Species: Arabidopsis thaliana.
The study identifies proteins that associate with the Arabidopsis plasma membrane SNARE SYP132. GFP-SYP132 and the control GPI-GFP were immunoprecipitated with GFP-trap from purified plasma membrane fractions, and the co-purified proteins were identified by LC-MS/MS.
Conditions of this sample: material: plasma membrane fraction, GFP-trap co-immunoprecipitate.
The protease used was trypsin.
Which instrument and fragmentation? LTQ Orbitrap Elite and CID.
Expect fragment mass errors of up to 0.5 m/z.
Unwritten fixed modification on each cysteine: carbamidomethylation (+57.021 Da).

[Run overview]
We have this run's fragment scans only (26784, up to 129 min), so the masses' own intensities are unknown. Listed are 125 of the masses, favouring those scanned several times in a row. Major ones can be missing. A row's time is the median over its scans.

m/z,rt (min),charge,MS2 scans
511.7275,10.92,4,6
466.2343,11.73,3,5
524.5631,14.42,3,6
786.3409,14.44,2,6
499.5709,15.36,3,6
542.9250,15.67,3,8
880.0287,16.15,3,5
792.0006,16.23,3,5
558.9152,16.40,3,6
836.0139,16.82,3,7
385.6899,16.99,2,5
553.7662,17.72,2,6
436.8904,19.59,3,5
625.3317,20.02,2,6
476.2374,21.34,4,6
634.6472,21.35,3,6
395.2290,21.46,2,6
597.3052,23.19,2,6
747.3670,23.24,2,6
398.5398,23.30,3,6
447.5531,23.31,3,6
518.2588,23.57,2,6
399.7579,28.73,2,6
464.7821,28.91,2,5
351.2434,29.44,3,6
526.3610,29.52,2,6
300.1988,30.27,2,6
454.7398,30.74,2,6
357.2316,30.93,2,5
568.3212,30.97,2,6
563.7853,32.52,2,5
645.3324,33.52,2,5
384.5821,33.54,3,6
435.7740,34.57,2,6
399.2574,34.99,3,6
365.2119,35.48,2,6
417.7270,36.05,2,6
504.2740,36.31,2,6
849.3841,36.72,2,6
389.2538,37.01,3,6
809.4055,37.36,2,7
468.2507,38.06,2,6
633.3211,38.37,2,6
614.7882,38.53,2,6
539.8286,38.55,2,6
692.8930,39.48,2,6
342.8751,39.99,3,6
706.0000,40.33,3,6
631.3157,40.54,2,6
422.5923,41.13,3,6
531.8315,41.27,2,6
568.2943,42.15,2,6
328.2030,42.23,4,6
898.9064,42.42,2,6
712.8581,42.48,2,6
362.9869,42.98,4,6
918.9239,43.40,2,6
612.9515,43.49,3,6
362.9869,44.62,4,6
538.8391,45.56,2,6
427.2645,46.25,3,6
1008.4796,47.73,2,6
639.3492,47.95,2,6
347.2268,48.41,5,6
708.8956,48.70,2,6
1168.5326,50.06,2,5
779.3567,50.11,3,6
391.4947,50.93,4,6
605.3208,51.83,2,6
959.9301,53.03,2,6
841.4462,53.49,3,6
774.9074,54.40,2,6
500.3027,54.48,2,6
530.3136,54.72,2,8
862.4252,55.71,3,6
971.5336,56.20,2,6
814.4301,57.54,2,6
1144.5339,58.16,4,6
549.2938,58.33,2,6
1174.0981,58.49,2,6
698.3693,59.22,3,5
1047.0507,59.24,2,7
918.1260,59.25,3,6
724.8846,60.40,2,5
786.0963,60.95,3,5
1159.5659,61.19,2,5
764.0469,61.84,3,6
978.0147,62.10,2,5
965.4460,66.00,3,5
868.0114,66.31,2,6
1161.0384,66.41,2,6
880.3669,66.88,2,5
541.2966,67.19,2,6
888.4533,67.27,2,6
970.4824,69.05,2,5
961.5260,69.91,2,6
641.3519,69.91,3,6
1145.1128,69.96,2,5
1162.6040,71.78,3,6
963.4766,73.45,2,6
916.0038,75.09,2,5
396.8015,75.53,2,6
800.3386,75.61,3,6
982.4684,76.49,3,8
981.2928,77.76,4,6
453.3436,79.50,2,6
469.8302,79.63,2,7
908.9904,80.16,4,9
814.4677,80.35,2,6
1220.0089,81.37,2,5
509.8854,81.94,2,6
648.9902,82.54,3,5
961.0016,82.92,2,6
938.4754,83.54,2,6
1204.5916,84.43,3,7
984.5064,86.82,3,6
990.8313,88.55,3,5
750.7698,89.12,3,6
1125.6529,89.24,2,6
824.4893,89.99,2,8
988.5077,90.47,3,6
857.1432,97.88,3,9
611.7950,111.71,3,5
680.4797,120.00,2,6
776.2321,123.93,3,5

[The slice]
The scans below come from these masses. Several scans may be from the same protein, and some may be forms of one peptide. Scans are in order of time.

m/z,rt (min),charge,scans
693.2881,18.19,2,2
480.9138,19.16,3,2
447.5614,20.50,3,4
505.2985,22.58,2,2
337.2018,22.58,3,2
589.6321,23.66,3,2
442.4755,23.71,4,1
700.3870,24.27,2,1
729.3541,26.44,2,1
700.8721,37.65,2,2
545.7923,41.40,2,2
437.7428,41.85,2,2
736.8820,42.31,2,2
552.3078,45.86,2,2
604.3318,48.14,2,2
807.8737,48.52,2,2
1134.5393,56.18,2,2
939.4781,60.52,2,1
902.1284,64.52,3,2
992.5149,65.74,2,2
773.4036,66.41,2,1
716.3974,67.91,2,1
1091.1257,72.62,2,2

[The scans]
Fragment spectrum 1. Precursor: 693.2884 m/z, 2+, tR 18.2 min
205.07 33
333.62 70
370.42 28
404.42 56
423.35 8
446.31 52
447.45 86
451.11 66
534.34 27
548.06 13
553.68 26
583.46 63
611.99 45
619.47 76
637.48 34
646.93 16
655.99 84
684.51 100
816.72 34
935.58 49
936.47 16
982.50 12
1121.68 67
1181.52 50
Assigned peaks: y2 205.07; y3 333.62; y4 404.42; a4 423.35; b4 451.11; y12++ 611.99; b6-H2O 619.47; b6 637.48; b12-H2O++ 646.93; b12++ 655.99; precursor-H2O++ 684.51; y9 935.58; y9 isotope 936.47; b9 982.50; y11 1121.68; b11 1181.52
Top candidate: YTGEGESEEAKEG
ID confidence: 0.99
Source protein: Fructose-bisphosphate aldolase 2, chloroplastic (FBA2, Q944G9) (or a close relative)

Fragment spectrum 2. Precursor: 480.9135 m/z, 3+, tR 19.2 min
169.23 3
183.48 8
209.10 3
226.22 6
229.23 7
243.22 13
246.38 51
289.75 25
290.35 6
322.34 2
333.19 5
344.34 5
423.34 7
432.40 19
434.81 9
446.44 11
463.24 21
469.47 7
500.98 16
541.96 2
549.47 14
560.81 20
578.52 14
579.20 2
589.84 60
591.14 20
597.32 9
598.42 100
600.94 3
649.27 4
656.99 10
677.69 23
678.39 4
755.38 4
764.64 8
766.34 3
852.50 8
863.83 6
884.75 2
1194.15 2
Assigned peaks: b2-NH3 226.22; b2 243.22; y2 246.38; y5++ or b5++ 289.75; y8++ or b8++ 432.40; y9++ 500.98; y10++ 549.47; y5 or b5 578.52; y11-H2O++ 591.14; b11++ 598.42; b6 or y6 677.69; y7 or b7 764.64
Top candidate: NKTPHVSVCGDVK
ID confidence: 0.99
Source protein: Acetolactate synthase, chloroplastic (ALS, P17597)

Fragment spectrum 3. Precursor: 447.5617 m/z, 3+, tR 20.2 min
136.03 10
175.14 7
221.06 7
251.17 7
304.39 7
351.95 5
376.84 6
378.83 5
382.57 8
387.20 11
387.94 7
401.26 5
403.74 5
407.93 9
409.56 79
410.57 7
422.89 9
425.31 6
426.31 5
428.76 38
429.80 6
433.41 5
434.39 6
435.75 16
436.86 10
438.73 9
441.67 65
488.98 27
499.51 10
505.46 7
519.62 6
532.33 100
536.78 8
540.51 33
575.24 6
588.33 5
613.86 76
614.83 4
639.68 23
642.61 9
Assigned peaks: y2 304.39; b7++ 351.95; y11+++ 428.76; b5-H2O 434.39; y8++ 488.98; b10++ 519.62; y9++ 532.33; y4 540.51; y10++ 613.86; y5 639.68; y11++ 642.61
Top candidate: GGYSSHIVVHER
ID confidence: 0.99
Source protein: Probable cinnamyl alcohol dehydrogenase 1 (CAD1, Q9CAI3)

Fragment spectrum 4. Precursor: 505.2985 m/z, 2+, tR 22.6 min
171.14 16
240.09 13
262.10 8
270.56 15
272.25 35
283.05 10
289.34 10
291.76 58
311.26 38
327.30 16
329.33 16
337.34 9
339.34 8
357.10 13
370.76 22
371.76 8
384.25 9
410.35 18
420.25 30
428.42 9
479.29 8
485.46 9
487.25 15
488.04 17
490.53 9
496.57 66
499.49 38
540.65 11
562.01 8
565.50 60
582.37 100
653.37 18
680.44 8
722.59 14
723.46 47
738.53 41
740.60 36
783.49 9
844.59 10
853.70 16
Assigned peaks: b2 171.14; y2 272.25; y5++ 291.76; y6++ 327.30; a4 329.33; b4-H2O 339.34; b4 357.10; y7++ 370.76; b5-H2O or y3-H2O 410.35; y8++ 420.25; y3 or b5 428.42; y4 485.46; precursor-H2O++ 496.57; y5 582.37; y6 653.37; b8 738.53; y7 740.60
Top candidate: GLVSAPGRPR
ID confidence: 0.99
Source protein: Peptidyl-prolyl cis-trans isomerase FKBP16-3, chloroplastic (FKBP16-3, O22870)

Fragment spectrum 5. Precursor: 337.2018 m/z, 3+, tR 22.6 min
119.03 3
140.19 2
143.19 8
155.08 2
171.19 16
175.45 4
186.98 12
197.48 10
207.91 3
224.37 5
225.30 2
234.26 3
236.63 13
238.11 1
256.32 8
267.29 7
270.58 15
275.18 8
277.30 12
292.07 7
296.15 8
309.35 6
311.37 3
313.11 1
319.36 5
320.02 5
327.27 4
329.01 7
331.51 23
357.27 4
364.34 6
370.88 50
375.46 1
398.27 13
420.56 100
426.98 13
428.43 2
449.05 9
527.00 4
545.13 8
Same neutral mass as scan 4, in a different charge state and at about the same time. Shared peaks include scan 4's b2, b4, y6++, y7++ and y8++.
Assigned peaks: a2 143.19; b2 171.19; y6++ 327.27; precursor-H2O+++ 331.51; b4 357.27; y7++ 370.88; y8++ 420.56
Top candidate: GLVSAPGRPR
ID confidence: 0.98
Source protein: Peptidyl-prolyl cis-trans isomerase FKBP16-3, chloroplastic (FKBP16-3, O22870)

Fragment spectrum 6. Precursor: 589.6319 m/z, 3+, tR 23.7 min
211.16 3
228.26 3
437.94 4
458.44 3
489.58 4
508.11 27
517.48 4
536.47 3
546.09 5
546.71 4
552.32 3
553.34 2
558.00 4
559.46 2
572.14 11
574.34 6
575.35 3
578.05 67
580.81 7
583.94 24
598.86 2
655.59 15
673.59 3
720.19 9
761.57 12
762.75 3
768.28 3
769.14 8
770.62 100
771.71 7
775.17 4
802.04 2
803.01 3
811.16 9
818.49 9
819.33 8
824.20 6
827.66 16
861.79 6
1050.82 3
Assigned peaks: b2-NH3 211.16; b2 228.26; y13-H2O+++ or y9-H2O++ 508.11; y9++ 517.48; precursor-H2O+++ 583.94; y10++ 598.86; y11++ 655.59; y12++ 720.19; y13-H2O++ 761.57; y13++ 770.62; b14++ 811.16; y14-H2O++ 818.49; y14++ 827.66
Top candidate: LNTELYGDKEAEKEK
ID confidence: 0.99
Source protein: Rubisco accumulation factor 1.2, chloroplastic (RAF1.2, Q9SR19)

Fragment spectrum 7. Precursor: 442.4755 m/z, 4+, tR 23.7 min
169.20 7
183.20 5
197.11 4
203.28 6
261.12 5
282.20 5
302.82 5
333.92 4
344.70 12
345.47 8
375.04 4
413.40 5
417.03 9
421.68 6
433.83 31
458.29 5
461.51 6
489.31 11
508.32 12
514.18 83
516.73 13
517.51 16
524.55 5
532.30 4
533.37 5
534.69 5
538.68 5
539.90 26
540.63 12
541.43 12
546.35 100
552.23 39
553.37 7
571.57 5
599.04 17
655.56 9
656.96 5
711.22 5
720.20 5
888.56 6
Same neutral mass as scan 6, in a different charge state and at about the same time. Recurring here: scan 6's y9++, y10++, y11++ and y12++.
Assigned peaks: y5++ 302.82; b4 458.29; y13+++ 514.18; y9++ 517.51; y4 533.37; y14+++ 552.23; y10++ 599.04; y11++ 655.56; y12++ 720.20
Top candidate: LNTELYGDKEAEKEK
ID confidence: 0.99
Source protein: Rubisco accumulation factor 1.2, chloroplastic (RAF1.2, Q9SR19)

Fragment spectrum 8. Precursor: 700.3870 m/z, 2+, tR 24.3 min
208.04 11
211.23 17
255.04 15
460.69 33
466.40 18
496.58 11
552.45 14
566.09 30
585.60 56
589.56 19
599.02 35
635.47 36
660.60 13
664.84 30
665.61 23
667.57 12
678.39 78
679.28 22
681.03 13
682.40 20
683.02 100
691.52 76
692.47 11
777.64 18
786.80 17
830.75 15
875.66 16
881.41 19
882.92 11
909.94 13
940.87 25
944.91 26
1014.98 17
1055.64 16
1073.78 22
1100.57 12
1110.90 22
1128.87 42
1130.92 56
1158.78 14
Assigned peaks: b5-NH3 496.58; y11++ 566.09; precursor-H2O++ 691.52; y7 786.80; y9 944.91; b10 1014.98; y10 1073.78; b11-H2O 1110.90; b11 1128.87; y11 1130.92
Top candidate: LRGEGTSTIVNPR
ID confidence: 0.98
Source protein: Cell division protein FtsZ homolog 2-1, chloroplastic (FTSZ2-1, O82533)

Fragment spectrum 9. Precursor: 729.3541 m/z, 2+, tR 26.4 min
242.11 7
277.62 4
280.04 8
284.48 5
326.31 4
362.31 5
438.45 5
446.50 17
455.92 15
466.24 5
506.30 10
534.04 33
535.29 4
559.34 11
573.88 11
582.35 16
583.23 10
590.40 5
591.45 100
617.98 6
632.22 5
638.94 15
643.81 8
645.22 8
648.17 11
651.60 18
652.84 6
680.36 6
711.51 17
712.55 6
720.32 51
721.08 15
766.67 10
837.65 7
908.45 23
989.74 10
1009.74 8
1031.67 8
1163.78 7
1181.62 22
Assigned peaks: y4-NH3 506.30; y10++ 534.04; y11++ 591.45; y12++ 648.17; y5 651.60; precursor-H2O++ 720.32; y6 766.67; y7 837.65; y8 908.45; y9 1009.74; b10-H2O 1031.67; y11-H2O 1163.78; y11 1181.62
Top candidate: YLN(deam)GTAADKNYAR
ID confidence: 0.95
Source protein: Starch synthase 1, chloroplastic/amyloplastic (SS1, Q9FNF2)

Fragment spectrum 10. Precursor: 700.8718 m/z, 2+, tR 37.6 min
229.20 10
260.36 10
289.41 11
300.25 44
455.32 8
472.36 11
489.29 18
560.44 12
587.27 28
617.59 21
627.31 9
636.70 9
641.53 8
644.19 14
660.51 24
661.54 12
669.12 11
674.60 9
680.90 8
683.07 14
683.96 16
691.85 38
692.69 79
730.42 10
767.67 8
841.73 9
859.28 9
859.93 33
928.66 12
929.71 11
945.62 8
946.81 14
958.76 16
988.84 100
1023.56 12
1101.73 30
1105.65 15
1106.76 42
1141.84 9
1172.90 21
Assigned peaks: b2 229.20; y3 289.41; b3 300.25; y5-NH3 472.36; y5 489.29; y11++ 587.27; y6 617.59; y12++ 644.19; precursor-H2O++ 691.85; y7 730.42; b7-NH3 767.67; y8-H2O 841.73; y8 859.93; y9 988.84; y10 1101.73; y11 1172.90
Top candidate: NNAIEEIKEAAAK
ID confidence: 0.99
Source protein: 1-aminocyclopropane-1-carboxylate oxidase homolog 3 (At1g06650, Q8H1S4)

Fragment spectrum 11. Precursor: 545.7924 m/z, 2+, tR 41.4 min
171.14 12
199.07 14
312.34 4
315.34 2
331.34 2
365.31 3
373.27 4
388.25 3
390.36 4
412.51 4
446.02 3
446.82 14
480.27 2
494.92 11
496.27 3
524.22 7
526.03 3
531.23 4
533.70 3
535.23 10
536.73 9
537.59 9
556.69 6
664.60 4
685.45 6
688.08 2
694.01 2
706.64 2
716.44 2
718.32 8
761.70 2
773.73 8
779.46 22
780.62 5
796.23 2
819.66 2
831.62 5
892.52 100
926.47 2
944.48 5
Assigned peaks: a2 171.14; b2 199.07; b3 312.34; y3 331.34; y4 388.25; y7++ 390.36; y8++ 446.82; y5 535.23; precursor-H2O++ 536.73; y6 664.60; b6-H2O 685.45; y7 779.46; y7 isotope 780.62; y8 892.52; b9-H2O 926.47; b9 944.48
Top candidate: VVLDEFGSPK
ID confidence: 0.99
Source protein: Chaperonin 60 subunit alpha 1, chloroplastic (CPN60A1, P21238)

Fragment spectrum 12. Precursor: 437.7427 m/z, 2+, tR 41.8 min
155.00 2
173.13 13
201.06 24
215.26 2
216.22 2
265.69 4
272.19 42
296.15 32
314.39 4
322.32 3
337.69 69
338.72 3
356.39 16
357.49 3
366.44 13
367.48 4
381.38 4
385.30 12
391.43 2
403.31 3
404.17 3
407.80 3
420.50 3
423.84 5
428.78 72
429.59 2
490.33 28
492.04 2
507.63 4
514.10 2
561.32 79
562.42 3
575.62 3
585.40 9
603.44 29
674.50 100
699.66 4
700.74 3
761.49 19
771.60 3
Assigned peaks: a2 173.13; b2 201.06; y2 272.19; b3 314.39; y6++ 337.69; b4 or y3-H2O 385.30; y3 403.31; precursor-H2O++ 428.78; y4 490.33; y5 561.32; y5 isotope 562.42; b6-H2O 585.40; b6 603.44; y6 674.50
Top candidate: SIIASMPR
ID confidence: 0.98
Source protein: hypothetical protein (AT9943_LOCUS2730, A0A7G2DUI2)

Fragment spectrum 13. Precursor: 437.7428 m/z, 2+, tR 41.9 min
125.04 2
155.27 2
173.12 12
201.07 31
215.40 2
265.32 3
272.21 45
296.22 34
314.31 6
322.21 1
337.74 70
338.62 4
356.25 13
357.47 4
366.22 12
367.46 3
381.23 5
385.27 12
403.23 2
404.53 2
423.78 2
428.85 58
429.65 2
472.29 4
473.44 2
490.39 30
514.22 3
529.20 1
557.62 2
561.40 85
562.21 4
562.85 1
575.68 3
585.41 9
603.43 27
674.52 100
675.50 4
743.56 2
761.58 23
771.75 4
The same precursor as scan 12 and at about the same time. Recurring here: that scan's b3, b6, y2, y3, y4, y5, y6 and y6++.
Assigned peaks: a2 173.12; b2 201.07; y2 272.21; b3-H2O 296.22; b3 314.31; y6++ 337.74; b4 or y3-H2O 385.27; y3 403.23; precursor-H2O++ 428.85; y4 490.39; y5 561.40; y5 isotope 562.21; b6-H2O 585.41; b6 603.43; y6 674.52; y6 isotope 675.50
Top candidate: SIIASMPR
ID confidence: 0.98
Source protein: hypothetical protein (AT9943_LOCUS2730, A0A7G2DUI2)

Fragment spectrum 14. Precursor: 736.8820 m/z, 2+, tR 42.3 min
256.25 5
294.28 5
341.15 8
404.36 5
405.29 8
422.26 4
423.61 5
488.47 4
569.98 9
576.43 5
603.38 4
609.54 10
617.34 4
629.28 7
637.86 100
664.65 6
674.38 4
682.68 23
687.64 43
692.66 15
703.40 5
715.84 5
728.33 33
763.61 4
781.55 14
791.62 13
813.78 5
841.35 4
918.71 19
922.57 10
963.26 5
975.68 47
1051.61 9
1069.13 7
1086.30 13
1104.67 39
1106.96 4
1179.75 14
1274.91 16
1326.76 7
Assigned peaks: b3 256.25; y2 294.28; y3-H2O 404.36; y3-NH3 405.29; y3 422.26; y8++ 488.47; y10++ 609.54; y11++ 637.86; b7-H2O 674.38; y5 682.68; y12++ 687.64; b7 692.66; precursor-H2O++ 728.33; y6 781.55; b8 791.62; y7 918.71; b9 922.57; y8 975.68; b10 1051.61; y9 1104.67; b11 1179.75; y11 1274.91; b12 1326.76
Top candidate: VVGLEGHVMEQFK
ID confidence: 0.99
Source protein: hypothetical protein (AT9943_LOCUS12109, A0A7G2EQP0)

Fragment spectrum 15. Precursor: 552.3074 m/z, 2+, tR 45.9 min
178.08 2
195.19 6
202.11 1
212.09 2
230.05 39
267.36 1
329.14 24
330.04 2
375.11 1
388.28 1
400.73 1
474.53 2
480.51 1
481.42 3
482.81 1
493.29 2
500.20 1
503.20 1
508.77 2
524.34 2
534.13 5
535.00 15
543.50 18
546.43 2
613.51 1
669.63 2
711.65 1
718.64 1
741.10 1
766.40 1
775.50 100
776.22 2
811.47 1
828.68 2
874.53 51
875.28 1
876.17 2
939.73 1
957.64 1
Assigned peaks: b2 230.05; b3 329.14; precursor-H2O++ 543.50; y6 775.50; y7 874.53
Top candidate: TQVPW(kyn)LVEK
ID confidence: 0.85
Source protein: Alcohol dehydrogenase class-3 (ADH2, Q96533)

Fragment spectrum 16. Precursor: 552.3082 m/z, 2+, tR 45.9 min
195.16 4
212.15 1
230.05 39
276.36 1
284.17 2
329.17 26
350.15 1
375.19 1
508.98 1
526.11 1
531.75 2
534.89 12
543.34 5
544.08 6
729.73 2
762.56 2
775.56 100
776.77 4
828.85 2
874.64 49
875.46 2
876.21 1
Same precursor as scan 15 and at about the same time. Recurring here: that scan's b2, b3, y6 and y7.
Assigned peaks: b2 230.05; b3 329.17; precursor-H2O++ 543.34; y6 775.56; y7 874.64; y7 isotope 875.46
Top candidate: TQVPW(kyn)LVEK
ID confidence: 0.85
Source protein: Alcohol dehydrogenase class-3 (ADH2, Q96533)

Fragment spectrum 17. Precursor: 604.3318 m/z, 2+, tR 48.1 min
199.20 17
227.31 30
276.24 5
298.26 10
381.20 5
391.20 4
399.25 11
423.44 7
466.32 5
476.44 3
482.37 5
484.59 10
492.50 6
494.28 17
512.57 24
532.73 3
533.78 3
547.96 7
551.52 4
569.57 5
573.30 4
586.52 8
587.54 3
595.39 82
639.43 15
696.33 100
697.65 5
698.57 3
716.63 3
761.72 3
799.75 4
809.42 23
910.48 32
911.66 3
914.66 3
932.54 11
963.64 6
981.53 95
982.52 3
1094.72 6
Assigned peaks: a2 199.20; b2 227.31; y2 276.24; b3 298.26; b4-H2O 381.20; y3 391.20; b4 399.25; y4 492.50; b5-H2O 494.28; b5 512.57; y10++ 547.96; b6-H2O 551.52; b6 569.57; precursor-H2O++ 595.39; y5 639.43; y6 696.33; b7 716.63; y7 809.42; y8 910.48; y8 isotope 911.66; b9-H2O 914.66; b9 932.54; y9-H2O 963.64; y9 981.53; y9 isotope 982.52; y10 1094.72
Top candidate: ILATLGFTDEK
ID confidence: 0.99
Source protein: ATP-dependent Clp protease ATP-binding subunit CLPT2, chloroplastic (CLPT2, Q8GW78)

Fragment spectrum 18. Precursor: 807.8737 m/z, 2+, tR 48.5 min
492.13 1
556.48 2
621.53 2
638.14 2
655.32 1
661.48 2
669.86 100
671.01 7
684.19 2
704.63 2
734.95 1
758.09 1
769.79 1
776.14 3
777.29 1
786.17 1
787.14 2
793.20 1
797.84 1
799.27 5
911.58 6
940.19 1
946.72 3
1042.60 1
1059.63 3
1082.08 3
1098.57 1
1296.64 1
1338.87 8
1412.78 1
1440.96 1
Assigned peaks: y4 556.48; y10++ 621.53; precursor-H2O++ 799.27; y7 911.58; b8 946.72; b9 1059.63; y11 1338.87
Top candidate: FEPCGLNQLYAM(ox)R
ID confidence: 0.99
Source protein: Starch synthase 1, chloroplastic/amyloplastic (SS1, Q9FNF2)

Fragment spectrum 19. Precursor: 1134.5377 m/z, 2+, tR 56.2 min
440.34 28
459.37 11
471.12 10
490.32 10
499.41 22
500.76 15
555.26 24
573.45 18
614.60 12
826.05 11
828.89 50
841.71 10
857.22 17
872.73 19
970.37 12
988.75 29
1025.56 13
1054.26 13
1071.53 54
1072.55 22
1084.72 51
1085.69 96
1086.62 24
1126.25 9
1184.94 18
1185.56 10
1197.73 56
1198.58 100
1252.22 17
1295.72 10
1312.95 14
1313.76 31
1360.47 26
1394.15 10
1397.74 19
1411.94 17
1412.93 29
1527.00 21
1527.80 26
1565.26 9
Assigned peaks: b4 499.41; y5 573.45; b5 614.60; y8 872.73; b9 1071.53; b9 isotope 1072.55; y10 1084.72; b10 1184.94; y11 1197.73; y12-NH3 1295.72; y12 1312.95; y13 1411.94; y14 1527.00
Top candidate: (pyro)-QCNLDKDVDLPDEGLELSPK
ID confidence: 0.90
Source protein: Magnesium-chelatase subunit ChlH, chloroplastic (CHLH, Q9FNB0)

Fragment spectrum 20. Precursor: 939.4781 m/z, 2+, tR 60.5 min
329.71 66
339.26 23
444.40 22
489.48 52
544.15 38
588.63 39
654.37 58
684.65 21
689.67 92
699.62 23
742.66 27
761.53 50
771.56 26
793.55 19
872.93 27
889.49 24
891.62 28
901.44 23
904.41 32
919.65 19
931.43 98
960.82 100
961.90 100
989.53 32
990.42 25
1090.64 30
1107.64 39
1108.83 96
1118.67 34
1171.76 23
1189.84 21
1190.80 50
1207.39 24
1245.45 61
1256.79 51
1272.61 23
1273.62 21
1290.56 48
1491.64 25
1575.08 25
Assigned peaks: b5 444.40; y6 588.63; b7-H2O 654.37; y7 689.67; y8-H2O 742.66; b8 771.56; y9 889.49; precursor-NH3++ 931.43; y10 960.82; b10 989.53; b10 isotope 990.42; y11-NH3 or a11 1090.64; y11 1107.64; b11 1118.67; b12-H2O 1171.76; b12 or y12-NH3 1189.84; b13-H2O 1272.61; b13-H2O isotope 1273.62; b13 1290.56; y15 1491.64
Top candidate: SADLGDLVFAEATPVSTGK
ID confidence: 0.90
Source protein: 1,4-dihydroxy-2-naphthoyl-CoA thioesterase 1 (DHNAT1, Q9SX65)

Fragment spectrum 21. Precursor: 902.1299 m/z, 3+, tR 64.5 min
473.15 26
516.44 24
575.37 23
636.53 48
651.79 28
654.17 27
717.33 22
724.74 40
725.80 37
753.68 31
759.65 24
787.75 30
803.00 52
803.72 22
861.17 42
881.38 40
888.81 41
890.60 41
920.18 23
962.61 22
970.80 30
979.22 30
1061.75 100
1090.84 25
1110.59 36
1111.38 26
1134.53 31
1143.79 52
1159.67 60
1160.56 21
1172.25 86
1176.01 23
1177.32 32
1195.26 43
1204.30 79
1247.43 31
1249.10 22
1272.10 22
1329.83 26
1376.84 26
Assigned peaks: b12++ 575.37; y6 654.17; b15++ 717.33; y7 753.68; y22+++ 803.00; b21++ 1090.84; y20++ 1110.59; b22++ 1134.53; y10 1159.67; y10 isotope 1160.56; y12 1329.83
Top candidate: AGGIGEVM(ox)PAHILLGIW(kyn)SEVESPGHK
ID confidence: 0.35
Source protein: ATP-dependent Clp protease ATP-binding subunit CLPT2, chloroplastic (CLPT2, Q8GW78), if the peptide is right

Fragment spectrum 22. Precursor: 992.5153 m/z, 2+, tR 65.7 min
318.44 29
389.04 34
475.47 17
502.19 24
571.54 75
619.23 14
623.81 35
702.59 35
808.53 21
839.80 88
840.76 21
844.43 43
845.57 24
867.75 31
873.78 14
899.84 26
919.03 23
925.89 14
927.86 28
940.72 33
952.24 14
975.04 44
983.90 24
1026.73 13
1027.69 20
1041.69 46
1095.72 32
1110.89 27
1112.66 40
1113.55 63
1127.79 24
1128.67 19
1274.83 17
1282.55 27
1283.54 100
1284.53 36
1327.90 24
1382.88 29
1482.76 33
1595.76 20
Assigned peaks: b4 389.04; b5 502.19; b7 702.59; y7 839.80; y7 isotope 840.76; y8 940.72; precursor-H2O++ 983.90; b11-H2O 1026.73; y9 1041.69; y10 1112.66; b12-H2O 1127.79; b12-H2O isotope 1128.67; y12 1282.55; y14 1482.76; y15 1595.76
Top candidate: AM(ox)GILTVGIATTPFSFEGR
ID confidence: 0.90
Source protein: Cell division protein FtsZ homolog 2-1, chloroplastic (FTSZ2-1, O82533)

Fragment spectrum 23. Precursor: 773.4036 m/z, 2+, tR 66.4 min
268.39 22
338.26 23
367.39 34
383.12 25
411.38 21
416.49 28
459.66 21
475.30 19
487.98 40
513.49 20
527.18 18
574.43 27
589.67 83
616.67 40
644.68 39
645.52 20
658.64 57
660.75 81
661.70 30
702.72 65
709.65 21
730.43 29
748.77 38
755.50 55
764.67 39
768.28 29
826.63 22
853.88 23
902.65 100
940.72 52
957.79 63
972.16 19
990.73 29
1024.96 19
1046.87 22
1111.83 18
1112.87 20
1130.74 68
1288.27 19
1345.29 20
Assigned peaks: b5 416.49; b6-H2O 513.49; y5 589.67; y6 702.72; precursor-H2O++ 764.67; b9-H2O 826.63; y8 902.65; b10 957.79; y10-H2O 1112.87; y10 1130.74
Top candidate: GSDGVDLSLLEALEK
ID confidence: 0.90
Source protein: Uncharacterized protein At3g02710/F16B3_34 (At3g02710/F16B3_34, Q8GWL3)

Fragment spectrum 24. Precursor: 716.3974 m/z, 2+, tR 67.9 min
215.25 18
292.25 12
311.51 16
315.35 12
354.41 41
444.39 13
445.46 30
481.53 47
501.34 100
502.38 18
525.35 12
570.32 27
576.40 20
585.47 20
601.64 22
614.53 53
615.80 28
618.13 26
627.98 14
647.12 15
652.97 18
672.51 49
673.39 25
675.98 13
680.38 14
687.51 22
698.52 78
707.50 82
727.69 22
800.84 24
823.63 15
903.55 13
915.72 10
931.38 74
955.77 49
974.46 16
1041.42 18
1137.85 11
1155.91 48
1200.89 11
Assigned peaks: y2-NH3 215.25; y4 444.39; y5 501.34; y5 isotope 502.38; b5 576.40; y6 614.53; b6-H2O 687.51; precursor-H2O++ 707.50; y7 727.69; a8 903.55; b8 931.38; y9 955.77; y11-H2O 1137.85; y11 1155.91; b11 1200.89
Top candidate: M(ox)ETVVELLGVLGR
ID confidence: 0.99
Source protein: Initiation factor 4A-like protein (At4g37020, F4JR84)

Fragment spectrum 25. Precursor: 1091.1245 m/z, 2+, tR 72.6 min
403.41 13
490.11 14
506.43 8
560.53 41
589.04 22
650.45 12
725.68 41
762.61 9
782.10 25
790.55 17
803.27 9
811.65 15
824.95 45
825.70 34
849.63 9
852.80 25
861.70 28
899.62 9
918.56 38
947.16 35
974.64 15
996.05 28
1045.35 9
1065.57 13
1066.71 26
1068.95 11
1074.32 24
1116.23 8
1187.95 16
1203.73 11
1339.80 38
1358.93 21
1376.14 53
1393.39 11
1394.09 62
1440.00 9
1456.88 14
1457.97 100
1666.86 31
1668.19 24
Assigned peaks: b5 560.53; y7 725.68; y15++ 811.65; y8 824.95; b17++ 947.16; y11 1065.57; b10 1187.95; b12-H2O 1339.80; b13-NH3 1440.00; b13 1456.88; b15 1666.86
Top candidate: SLFLVNDW(kyn)HAGLVPILLAAK
ID confidence: 0.35
Source protein: Starch synthase 1, chloroplastic/amyloplastic (SS1, Q9FNF2), if the peptide is right

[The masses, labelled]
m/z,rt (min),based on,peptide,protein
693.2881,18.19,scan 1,YTGEGESEEAKEG,FBA2 (or a close relative)
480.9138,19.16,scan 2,NKTPHVSVCGDVK,ALS
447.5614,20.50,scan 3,GGYSSHIVVHER,CAD1
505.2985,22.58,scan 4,GLVSAPGRPR,FKBP16-3
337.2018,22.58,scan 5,GLVSAPGRPR,FKBP16-3
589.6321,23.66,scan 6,LNTELYGDKEAEKEK,RAF1.2
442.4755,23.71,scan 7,LNTELYGDKEAEKEK,RAF1.2
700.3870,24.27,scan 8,LRGEGTSTIVNPR,FTSZ2-1
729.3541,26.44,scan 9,YLN(deam)GTAADKNYAR,SS1
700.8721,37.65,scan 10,NNAIEEIKEAAAK,At1g06650
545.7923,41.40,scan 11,VVLDEFGSPK,CPN60A1
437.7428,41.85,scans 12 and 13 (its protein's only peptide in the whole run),SIIASMPR,hypothetical protein (A0A7G2DUI2) (rests on one peptide)
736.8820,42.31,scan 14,VVGLEGHVMEQFK,hypothetical protein (A0A7G2EQP0)
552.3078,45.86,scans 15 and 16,TQVPW(kyn)LVEK,ADH2
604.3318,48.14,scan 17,ILATLGFTDEK,CLPT2
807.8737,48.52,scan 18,FEPCGLNQLYAM(ox)R,SS1
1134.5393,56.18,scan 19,(pyro)-QCNLDKDVDLPDEGLELSPK,CHLH
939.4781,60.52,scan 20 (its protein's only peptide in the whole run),SADLGDLVFAEATPVSTGK,DHNAT1 (rests on one peptide)
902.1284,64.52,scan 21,AGGIGEVM(ox)PAHILLGIW(kyn)SEVESPGHK (only a guess),"CLPT2, if the peptide is right"
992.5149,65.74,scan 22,AM(ox)GILTVGIATTPFSFEGR,FTSZ2-1
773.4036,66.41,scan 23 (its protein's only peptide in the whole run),GSDGVDLSLLEALEK,Uncharacterized protein At3g02710/F16B3_34 (Q8GWL3) (rests on one peptide)
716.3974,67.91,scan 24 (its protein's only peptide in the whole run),M(ox)ETVVELLGVLGR,Initiation factor 4A-like protein (F4JR84) (rests on one peptide)
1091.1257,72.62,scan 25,SLFLVNDW(kyn)HAGLVPILLAAK (only a guess),"SS1, if the peptide is right"

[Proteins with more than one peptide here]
- Scans 8 and 22: 2 peptides of Cell division protein FtsZ homolog 2-1, chloroplastic (FTSZ2-1, O82533). These scans cover residues 83-95 and 232-250 of its 478 residues.
- Scans 9 and 18: 2 peptides of Starch synthase 1, chloroplastic/amyloplastic (SS1, Q9FNF2). These scans cover residues 185-197 and 542-554 of its 652 residues. Scan 25 may belong here too.